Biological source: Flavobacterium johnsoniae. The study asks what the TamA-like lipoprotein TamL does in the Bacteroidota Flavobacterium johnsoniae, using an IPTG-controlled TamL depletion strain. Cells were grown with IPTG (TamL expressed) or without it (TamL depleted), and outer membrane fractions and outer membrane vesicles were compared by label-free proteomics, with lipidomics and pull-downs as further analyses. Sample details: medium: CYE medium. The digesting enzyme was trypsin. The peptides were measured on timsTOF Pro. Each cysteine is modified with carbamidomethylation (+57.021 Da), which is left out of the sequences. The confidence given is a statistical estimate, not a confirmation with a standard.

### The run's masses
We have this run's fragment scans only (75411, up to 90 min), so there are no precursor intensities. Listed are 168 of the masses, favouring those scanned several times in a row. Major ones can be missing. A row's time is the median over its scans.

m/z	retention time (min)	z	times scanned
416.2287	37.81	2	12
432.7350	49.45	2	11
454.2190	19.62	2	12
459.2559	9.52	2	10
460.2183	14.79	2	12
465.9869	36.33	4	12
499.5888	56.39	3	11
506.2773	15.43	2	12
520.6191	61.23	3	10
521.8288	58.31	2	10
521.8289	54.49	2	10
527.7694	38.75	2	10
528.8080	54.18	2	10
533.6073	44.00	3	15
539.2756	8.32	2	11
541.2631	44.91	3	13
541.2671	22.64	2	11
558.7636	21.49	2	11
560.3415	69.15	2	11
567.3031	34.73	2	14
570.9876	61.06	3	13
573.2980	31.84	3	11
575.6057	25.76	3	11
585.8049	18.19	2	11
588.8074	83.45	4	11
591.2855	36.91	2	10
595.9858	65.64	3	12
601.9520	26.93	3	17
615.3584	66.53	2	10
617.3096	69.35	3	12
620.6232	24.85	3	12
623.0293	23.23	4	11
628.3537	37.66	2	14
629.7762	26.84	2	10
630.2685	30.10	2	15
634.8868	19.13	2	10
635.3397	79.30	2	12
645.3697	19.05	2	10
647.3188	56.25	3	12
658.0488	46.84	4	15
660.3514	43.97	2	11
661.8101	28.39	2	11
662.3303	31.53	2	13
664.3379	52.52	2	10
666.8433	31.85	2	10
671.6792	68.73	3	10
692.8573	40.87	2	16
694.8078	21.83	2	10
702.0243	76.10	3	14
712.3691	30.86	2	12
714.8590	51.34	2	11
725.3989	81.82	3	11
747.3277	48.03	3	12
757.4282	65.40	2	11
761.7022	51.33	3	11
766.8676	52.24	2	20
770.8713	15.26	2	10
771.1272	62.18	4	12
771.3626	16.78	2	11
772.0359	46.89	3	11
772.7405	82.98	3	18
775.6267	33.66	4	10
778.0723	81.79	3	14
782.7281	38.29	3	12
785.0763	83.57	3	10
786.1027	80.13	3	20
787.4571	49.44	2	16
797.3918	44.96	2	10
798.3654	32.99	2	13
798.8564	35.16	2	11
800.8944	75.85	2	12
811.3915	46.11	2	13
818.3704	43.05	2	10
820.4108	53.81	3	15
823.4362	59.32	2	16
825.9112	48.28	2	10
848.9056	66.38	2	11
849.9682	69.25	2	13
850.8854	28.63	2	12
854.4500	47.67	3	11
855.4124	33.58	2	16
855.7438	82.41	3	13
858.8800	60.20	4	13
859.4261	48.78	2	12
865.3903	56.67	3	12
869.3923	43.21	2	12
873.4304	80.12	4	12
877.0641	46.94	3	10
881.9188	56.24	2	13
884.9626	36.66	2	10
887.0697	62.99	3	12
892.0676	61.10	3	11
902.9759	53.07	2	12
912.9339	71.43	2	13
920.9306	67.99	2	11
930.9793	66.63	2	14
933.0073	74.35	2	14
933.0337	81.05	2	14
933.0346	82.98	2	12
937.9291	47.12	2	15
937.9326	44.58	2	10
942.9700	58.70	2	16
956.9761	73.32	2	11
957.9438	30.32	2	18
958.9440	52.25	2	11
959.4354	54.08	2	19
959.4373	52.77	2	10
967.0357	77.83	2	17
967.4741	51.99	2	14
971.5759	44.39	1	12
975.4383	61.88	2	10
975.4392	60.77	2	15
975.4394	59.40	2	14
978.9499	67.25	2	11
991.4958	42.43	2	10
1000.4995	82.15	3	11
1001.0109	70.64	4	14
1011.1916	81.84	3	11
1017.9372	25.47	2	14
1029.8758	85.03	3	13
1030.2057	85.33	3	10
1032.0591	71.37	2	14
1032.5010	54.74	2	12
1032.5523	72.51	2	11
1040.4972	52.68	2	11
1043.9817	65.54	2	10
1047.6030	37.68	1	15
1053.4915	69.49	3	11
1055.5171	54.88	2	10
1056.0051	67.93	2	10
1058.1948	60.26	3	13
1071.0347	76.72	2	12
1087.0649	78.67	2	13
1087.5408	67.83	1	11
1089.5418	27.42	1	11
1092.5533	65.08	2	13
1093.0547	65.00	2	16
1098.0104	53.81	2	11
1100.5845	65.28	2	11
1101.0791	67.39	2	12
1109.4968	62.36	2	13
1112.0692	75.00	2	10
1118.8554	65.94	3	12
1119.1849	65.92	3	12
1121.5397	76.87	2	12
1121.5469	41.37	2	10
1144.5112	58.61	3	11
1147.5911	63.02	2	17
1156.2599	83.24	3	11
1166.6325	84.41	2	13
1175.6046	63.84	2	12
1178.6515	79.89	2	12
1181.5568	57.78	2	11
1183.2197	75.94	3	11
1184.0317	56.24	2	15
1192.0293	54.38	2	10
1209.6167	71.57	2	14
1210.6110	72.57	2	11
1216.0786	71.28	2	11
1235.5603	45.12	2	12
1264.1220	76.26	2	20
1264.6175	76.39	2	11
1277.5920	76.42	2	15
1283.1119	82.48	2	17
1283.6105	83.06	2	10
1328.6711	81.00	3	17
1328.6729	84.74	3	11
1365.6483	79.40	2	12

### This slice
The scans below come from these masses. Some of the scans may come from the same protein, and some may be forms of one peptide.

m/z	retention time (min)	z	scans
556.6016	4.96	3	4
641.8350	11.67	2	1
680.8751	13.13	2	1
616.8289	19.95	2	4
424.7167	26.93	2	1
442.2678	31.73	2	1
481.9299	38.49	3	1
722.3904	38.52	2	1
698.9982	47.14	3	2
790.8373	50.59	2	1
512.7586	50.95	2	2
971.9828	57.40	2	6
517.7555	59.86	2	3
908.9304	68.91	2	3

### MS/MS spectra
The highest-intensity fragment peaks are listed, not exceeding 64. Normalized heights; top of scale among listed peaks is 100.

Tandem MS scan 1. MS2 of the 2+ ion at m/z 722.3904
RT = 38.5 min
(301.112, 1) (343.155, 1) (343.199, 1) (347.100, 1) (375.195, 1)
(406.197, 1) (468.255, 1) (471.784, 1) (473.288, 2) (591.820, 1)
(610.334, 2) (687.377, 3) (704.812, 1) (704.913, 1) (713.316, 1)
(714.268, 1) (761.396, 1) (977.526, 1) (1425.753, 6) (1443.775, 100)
What each peak is:
406.197  y4+
687.377  y7+
471.784  y9++
591.820  b12++
1443.775  prec+
ID: MLGAEVRPALSGSR, highly likely
Source protein: Tryptophan synthase beta chain (trpB, A0A1M5JDA4)

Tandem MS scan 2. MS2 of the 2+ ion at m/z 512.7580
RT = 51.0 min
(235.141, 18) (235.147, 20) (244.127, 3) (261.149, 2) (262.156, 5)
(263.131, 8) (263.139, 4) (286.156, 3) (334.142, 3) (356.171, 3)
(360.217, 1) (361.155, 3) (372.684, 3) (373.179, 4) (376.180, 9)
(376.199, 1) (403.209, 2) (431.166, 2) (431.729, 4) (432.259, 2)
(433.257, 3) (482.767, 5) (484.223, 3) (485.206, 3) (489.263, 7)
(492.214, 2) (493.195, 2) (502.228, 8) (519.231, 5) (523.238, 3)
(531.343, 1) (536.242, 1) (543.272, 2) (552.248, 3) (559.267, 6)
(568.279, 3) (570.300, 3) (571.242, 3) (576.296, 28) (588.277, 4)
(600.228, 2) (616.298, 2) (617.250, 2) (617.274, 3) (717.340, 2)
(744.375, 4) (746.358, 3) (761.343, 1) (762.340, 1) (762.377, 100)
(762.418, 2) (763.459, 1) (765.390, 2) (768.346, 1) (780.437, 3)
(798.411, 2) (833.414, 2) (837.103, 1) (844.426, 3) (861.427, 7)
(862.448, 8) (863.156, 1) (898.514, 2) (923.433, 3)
What each peak is:
261.149  y2+
376.180  y3+
489.263  y4+
576.296  y5+
762.377  y6+
861.427  y7+
263.139  b2+
536.242  b4+
244.127  y2-NH3+
559.267  y5-NH3+
744.375  y6-H2O+
372.684  y6-H2O++
373.179  y6-NH3++
844.426  y7-NH3+
746.358  b6-H2O+
235.141  a2+
502.228  int. WSLD
ID: YVWSLDNK, almost certain
Source protein: Multicopper oxidase, type 3 (Fjoh_3078, A5FFC4)

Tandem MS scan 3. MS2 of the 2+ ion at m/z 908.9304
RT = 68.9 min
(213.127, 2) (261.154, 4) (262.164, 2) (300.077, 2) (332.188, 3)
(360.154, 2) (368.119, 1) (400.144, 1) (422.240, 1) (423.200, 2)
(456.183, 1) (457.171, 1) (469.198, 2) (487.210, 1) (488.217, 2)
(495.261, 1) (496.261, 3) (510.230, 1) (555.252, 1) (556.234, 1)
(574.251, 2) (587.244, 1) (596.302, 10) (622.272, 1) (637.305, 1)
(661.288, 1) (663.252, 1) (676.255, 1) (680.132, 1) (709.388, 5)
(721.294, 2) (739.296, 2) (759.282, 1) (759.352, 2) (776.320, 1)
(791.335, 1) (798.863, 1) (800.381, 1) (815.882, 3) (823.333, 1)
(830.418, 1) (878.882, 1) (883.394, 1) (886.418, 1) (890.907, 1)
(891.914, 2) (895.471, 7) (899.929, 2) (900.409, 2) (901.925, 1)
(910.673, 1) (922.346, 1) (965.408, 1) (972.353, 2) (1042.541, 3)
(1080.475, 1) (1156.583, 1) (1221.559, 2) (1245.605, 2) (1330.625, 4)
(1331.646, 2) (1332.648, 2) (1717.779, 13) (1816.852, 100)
What each peak is:
261.154  y3+
332.188  y4+
495.261  y5+
596.302  y6+
709.388  y7+
895.471  y8+
1042.541  y9+
1156.583  y10+
1330.625  y12+
815.882  y16++
1717.779  y17+
487.210  b6+
574.251  b7+
661.288  b8+
1221.559  b12+
469.198  b6-H2O+
556.234  b7-H2O+
899.929  prec-H2O++
900.409  prec-NH3++
1816.852  prec+
360.154  int. ASSN
ID: VSN[Deamidated]GGASSNFWLTYAGGK, highly likely
Source protein: Multicopper oxidase, type 3 (Fjoh_3078, A5FFC4)

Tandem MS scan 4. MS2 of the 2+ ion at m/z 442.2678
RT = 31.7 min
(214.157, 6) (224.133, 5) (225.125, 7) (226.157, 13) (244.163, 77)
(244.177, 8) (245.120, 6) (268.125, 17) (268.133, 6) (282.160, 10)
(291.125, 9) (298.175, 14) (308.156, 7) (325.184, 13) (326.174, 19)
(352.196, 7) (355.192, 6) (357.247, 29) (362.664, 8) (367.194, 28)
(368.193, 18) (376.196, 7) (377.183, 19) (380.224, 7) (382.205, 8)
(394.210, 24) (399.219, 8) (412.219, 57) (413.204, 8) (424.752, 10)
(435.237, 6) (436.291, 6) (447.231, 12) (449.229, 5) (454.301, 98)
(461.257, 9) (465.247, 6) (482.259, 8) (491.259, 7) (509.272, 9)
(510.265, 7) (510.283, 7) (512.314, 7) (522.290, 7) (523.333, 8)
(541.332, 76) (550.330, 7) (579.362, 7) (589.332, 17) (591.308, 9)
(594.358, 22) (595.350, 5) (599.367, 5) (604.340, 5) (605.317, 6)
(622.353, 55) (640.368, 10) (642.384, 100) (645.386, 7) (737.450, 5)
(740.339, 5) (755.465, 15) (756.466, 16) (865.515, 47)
What each peak is:
244.163  y2+
357.247  y3+
454.301  y4+
541.332  y5+
642.384  y6+
755.465  y7+
640.368  b6+
226.157  y2-H2O+
436.291  y4-H2O+
523.333  y5-H2O+
737.450  y7-H2O+
225.125  b2-NH3+
325.184  b3-H2O+
326.174  b3-NH3+
412.219  b4-H2O+
413.204  b4-NH3+
509.272  b5-H2O+
622.353  b6-H2O+
214.157  a2+
298.175  int. SPL
399.219  int. LTSP
ID: QLTSPLPK, almost certain
Source protein: Multicopper oxidase, type 3 (Fjoh_3078, A5FFC4)

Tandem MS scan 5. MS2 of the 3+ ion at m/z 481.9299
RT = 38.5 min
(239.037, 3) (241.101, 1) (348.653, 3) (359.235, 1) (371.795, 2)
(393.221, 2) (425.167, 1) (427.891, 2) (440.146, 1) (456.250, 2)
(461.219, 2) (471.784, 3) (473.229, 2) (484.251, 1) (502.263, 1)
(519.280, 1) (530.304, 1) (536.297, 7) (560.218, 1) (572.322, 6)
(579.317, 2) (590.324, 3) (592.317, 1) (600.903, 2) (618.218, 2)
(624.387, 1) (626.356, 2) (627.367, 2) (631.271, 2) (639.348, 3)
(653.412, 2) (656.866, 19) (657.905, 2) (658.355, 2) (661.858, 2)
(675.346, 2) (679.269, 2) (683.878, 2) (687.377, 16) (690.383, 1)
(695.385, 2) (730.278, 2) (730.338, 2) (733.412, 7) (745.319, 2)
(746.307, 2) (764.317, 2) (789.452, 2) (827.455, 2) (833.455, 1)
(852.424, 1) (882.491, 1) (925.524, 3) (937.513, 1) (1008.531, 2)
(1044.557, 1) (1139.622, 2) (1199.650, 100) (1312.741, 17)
What each peak is:
519.280  y5+
590.324  y6+
687.377  y7+
471.784  y9++
536.297  y10++
1199.650  y12+
1312.741  y13+
656.866  y13++
502.263  y5-NH3+
572.322  y6-H2O+
925.524  y9-NH3+
ID: MLGAEVRPALSGSR, almost certain
Source protein: Tryptophan synthase beta chain (trpB, A0A1M5JDA4)

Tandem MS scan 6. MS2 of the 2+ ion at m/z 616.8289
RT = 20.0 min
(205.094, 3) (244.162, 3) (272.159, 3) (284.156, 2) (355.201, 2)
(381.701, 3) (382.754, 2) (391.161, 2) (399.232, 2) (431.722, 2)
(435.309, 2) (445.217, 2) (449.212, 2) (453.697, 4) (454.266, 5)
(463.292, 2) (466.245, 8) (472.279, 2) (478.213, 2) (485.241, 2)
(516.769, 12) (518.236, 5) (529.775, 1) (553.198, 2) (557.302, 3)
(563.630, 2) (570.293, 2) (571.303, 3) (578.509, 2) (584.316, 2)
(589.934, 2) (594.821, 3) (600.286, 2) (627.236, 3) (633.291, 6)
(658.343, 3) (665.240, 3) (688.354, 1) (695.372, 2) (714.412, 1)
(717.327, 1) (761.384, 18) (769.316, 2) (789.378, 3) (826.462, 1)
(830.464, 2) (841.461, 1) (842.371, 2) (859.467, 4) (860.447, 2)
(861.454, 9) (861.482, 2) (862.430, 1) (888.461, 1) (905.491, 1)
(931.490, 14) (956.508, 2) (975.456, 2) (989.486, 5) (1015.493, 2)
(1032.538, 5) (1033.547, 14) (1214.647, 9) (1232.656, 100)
What each peak is:
244.162  y2+
633.291  y5+
761.384  y6+
860.447  y7+
931.490  y8+
466.245  y8++
1032.538  y9+
516.769  y9++
472.279  b5+
989.486  b9+
1015.493  y9-NH3+
557.302  y10-H2O++
284.156  b3-H2O+
355.201  b4-H2O+
454.266  b5-H2O+
1232.656  prec+
272.159  int. VTA
ID: TVTAVKEEMPK, almost certain
Source protein: Multicopper oxidase, type 3 (Fjoh_3078, A5FFC4)

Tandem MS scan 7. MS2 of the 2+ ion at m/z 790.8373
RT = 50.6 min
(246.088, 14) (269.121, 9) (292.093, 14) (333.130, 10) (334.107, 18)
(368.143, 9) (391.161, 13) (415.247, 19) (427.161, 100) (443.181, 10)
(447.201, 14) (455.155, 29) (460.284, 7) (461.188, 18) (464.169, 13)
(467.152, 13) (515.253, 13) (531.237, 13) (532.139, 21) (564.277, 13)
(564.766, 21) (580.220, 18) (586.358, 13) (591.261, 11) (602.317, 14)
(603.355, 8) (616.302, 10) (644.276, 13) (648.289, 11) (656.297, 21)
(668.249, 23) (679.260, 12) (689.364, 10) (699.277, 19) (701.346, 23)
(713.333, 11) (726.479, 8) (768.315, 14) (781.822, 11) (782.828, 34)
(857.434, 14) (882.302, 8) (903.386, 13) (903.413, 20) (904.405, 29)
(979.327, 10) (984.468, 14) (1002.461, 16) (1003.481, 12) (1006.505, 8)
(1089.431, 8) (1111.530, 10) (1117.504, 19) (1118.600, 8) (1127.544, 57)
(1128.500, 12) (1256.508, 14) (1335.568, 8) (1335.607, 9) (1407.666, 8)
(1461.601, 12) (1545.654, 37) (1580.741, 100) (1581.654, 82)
What each peak is:
701.346  y5+
903.413  y7+
1002.461  y8+
1117.504  y9+
1335.568  y11+
246.088  b2+
464.169  b4+
984.468  y8-H2O+
781.822  prec-H2O++
ID: MNAM[Oxidation]DVSDVYYEK, highly likely
Source protein: Multicopper oxidase, type 3 (Fjoh_3078, A5FFC4)

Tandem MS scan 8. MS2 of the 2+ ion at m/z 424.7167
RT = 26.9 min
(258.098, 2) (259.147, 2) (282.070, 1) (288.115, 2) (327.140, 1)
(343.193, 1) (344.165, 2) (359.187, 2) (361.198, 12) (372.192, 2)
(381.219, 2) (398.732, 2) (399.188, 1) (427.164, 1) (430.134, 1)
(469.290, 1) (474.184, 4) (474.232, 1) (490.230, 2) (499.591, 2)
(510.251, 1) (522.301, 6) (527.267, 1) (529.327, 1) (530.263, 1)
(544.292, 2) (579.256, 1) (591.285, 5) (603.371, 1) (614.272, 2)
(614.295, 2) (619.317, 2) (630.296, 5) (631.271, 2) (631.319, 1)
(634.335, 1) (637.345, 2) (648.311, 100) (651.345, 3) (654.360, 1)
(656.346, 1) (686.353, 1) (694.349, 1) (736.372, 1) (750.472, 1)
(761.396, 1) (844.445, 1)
What each peak is:
361.198  y2+
591.285  y4+
648.311  y5+
761.396  y6+
359.187  b4+
630.296  y5-H2O+
372.192  y6-H2O++
ID: SIGTEWR, almost certain
Source protein: Multicopper oxidase, type 3 (Fjoh_3078, A5FFC4)

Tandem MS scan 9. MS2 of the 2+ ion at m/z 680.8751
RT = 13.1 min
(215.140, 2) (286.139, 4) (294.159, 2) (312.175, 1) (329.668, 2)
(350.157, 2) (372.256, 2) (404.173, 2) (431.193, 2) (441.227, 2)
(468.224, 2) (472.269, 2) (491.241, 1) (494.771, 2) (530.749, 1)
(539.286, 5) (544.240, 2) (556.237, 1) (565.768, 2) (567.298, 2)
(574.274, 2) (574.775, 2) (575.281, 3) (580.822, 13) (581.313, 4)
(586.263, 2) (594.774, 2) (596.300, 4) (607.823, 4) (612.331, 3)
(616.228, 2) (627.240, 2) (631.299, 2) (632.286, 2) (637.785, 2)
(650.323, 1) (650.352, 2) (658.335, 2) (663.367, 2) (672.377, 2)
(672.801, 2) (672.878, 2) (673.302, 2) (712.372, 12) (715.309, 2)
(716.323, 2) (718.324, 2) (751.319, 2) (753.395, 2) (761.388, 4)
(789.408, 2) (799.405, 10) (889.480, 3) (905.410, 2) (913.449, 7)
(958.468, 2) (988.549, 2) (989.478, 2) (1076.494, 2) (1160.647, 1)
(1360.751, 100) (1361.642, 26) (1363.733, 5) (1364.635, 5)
Compared with scan 6, this peptide measures about 128.09 Da heavier. The peaks in common include scan 6's b5+ and b9+. Moved by the same mass: that scan's y2+ to 372.256 (y3+ here), y5+ to 761.388 (y6+ here), y6+ to 889.480 (y7+ here), y7+ to 988.549 (y8+ here), y9+ to 1160.647 (y10+ here).
What each peak is:
372.256  y3+
761.388  y6+
889.480  y7+
988.549  y8+
494.771  y8++
1160.647  y10+
580.822  y10++
472.269  b5+
989.478  b9+
607.823  b11++
672.377  prec-NH3++
1360.751  prec+
672.878  prec-NH3++ isotope
ID: TVTAVKEEMPKK, highly likely
Source protein: Multicopper oxidase, type 3 (Fjoh_3078, A5FFC4)

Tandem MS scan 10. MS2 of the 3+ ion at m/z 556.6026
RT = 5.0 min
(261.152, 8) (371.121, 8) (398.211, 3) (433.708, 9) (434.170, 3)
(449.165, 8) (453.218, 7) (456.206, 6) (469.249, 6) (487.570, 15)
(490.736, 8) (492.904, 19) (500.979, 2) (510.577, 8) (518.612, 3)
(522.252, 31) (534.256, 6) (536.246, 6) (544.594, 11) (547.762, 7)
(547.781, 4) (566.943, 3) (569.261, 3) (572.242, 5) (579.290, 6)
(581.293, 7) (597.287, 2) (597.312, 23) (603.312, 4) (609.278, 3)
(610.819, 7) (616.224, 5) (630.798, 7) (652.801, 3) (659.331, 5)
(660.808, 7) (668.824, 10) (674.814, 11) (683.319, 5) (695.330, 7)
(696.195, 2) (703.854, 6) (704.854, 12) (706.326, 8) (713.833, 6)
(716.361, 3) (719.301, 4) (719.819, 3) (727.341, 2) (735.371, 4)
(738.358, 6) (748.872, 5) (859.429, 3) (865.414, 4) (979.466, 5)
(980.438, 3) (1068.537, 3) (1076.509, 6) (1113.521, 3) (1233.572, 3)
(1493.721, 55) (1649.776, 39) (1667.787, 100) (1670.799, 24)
What each peak is:
261.152  y2+
398.211  y3+
469.249  y4+
597.312  y5+
865.414  y7+
979.466  y8+
610.819  y10++
703.854  y12++
1493.721  y13+
536.246  b10++
659.331  y11-H2O++
738.358  y13-H2O++
695.330  b13-H2O++
1667.787  prec+
ID: SSSADKINMHQAHNK, almost certain
Source protein: Multicopper oxidase, type 3 (Fjoh_3078, A5FFC4)

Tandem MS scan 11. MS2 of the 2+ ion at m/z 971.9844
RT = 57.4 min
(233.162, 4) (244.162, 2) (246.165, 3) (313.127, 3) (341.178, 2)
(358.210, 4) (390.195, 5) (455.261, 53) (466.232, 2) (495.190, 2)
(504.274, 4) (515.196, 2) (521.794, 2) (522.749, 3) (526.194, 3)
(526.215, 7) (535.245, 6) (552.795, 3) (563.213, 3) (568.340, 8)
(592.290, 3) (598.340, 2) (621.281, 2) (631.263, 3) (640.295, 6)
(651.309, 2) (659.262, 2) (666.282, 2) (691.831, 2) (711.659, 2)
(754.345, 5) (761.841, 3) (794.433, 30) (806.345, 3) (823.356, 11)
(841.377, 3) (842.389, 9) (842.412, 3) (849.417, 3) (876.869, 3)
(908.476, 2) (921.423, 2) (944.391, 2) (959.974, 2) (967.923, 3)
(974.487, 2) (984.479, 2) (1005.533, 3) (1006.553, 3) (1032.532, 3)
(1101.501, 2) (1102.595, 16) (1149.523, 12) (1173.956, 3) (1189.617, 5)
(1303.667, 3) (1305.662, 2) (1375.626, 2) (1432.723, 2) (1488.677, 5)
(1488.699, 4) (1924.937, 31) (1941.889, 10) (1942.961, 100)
What each peak is:
244.162  y2+
358.210  y3+
455.261  y4+
568.340  y5+
794.433  y7+
908.476  y8+
1005.533  y9+
1102.595  y10+
1189.617  y11+
1303.667  y12+
1432.723  y13+
640.295  b5+
754.345  b6+
841.377  b7+
1149.523  b10+
1375.626  b12+
1488.699  b13+
341.178  y3-NH3+
823.356  b7-H2O+
233.162  a2+
1942.961  prec+
ID: IFSYENSPPNPEIPNPK, almost certain
Source protein: Multicopper oxidase, type 3 (Fjoh_3078, A5FFC4)

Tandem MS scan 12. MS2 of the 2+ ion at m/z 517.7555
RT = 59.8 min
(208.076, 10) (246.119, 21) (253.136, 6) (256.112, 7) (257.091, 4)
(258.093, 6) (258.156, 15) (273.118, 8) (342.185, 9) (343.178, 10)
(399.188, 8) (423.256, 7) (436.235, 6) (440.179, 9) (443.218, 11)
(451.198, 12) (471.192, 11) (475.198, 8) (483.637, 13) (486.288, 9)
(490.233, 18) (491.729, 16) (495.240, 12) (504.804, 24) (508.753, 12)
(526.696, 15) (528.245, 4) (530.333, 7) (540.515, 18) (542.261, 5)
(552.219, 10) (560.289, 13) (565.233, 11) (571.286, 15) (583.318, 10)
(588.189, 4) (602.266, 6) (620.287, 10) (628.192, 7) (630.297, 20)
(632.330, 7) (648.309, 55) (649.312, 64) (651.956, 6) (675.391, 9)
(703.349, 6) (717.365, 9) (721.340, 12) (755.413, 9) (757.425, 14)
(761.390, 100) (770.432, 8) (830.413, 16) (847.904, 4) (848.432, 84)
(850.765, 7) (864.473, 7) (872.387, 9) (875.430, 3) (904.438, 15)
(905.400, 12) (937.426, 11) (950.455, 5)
What each peak is:
490.233  y3+
648.309  y5+
761.390  y6+
848.432  y7+
630.297  y5-H2O+
830.413  y7-H2O+
256.112  b2-H2O+
508.753  prec-H2O++
ID: WSIGTEWR, almost certain
Source protein: Multicopper oxidase, type 3 (Fjoh_3078, A5FFC4)

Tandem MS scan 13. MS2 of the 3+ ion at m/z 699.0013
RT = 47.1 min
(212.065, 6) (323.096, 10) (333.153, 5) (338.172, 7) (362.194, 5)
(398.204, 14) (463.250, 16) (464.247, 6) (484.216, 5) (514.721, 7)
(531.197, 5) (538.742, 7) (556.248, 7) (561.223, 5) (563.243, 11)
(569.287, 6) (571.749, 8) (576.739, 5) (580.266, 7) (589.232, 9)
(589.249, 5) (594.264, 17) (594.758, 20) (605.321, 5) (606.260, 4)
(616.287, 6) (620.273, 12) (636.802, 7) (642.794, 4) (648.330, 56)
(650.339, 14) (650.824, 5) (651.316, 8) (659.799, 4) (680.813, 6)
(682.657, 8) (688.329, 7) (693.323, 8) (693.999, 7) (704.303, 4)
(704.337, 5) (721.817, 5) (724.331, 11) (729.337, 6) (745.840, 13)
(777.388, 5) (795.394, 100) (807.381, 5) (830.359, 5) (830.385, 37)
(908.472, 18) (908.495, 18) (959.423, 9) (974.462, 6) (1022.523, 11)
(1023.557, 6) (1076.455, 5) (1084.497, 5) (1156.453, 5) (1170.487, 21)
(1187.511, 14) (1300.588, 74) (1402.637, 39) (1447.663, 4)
What each peak is:
463.250  y4+
648.330  y6+
795.394  y7+
398.204  y7++
908.472  y8+
1022.523  y9+
589.232  b5+
830.385  b7+
959.423  b8+
1187.511  b10+
594.264  b10++
1300.588  b11+
1447.663  b12+
724.331  b12++
777.388  y7-H2O+
688.329  y12-H2O++
1170.487  b10-NH3+
693.323  prec-NH3+++
333.153  int. FGQ
ID: RMGEDIQENNLFGQTNTK, highly likely
Source protein: Multicopper oxidase, type 3 (Fjoh_3078, A5FFC4)

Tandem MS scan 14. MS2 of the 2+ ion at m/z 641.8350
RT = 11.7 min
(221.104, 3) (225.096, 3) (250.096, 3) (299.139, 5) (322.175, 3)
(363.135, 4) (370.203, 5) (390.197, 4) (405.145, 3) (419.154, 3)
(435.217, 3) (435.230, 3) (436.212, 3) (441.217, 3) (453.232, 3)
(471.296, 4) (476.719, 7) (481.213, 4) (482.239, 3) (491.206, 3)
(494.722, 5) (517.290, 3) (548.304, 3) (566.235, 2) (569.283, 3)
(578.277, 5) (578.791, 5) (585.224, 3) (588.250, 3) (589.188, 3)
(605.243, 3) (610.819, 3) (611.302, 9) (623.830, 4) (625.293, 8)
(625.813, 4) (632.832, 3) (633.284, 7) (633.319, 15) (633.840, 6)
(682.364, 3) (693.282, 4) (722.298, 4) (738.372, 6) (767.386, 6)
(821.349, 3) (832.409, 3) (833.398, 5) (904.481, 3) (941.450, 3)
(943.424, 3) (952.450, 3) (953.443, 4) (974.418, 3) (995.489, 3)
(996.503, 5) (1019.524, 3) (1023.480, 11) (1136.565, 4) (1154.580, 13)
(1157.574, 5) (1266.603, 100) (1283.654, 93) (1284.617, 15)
What each peak is:
517.290  y5+
767.386  y7+
996.503  y9+
1154.580  y11+
952.450  b9+
476.719  b9++
1023.480  b10+
1136.565  b11+
569.283  y11-NH3++
370.203  b4-H2O+
995.489  a10+
632.832  prec-H2O++
633.319  prec-NH3++
ID: KGTTQSYGEAIK, almost certain
Source protein: Multicopper oxidase, type 3 (Fjoh_3078, A5FFC4)

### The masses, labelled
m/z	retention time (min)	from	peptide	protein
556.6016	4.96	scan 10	SSSADKINMHQAHNK	Multicopper oxidase, type 3 (A5FFC4)
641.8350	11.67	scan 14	KGTTQSYGEAIK	Multicopper oxidase, type 3 (A5FFC4)
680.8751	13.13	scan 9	TVTAVKEEMPKK	Multicopper oxidase, type 3 (A5FFC4)
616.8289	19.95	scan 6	TVTAVKEEMPK	Multicopper oxidase, type 3 (A5FFC4)
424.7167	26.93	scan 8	SIGTEWR	Multicopper oxidase, type 3 (A5FFC4)
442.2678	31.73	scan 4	QLTSPLPK	Multicopper oxidase, type 3 (A5FFC4)
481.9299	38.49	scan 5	MLGAEVRPALSGSR	trpB
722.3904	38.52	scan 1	MLGAEVRPALSGSR	trpB
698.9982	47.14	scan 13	RMGEDIQENNLFGQTNTK	Multicopper oxidase, type 3 (A5FFC4)
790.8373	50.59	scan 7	MNAM[Oxidation]DVSDVYYEK	Multicopper oxidase, type 3 (A5FFC4)
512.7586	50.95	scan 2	YVWSLDNK	Multicopper oxidase, type 3 (A5FFC4)
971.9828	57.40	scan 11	IFSYENSPPNPEIPNPK	Multicopper oxidase, type 3 (A5FFC4)
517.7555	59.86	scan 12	WSIGTEWR	Multicopper oxidase, type 3 (A5FFC4)
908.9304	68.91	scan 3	VSN[Deamidated]GGASSNFWLTYAGGK	Multicopper oxidase, type 3 (A5FFC4)

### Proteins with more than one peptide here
- Scans 2, 3, 4, 6, 7, 8, 9, 10, 11, 12, 13 and 14: 12 peptides of Multicopper oxidase, type 3 (Fjoh_3078, A5FFC4). These scans cover residues 81-92, 95-109, 297-308, 323-335, 359-376, 439-446, 570-577, 668-684, 721-728 and 765-782 of its 871 residues.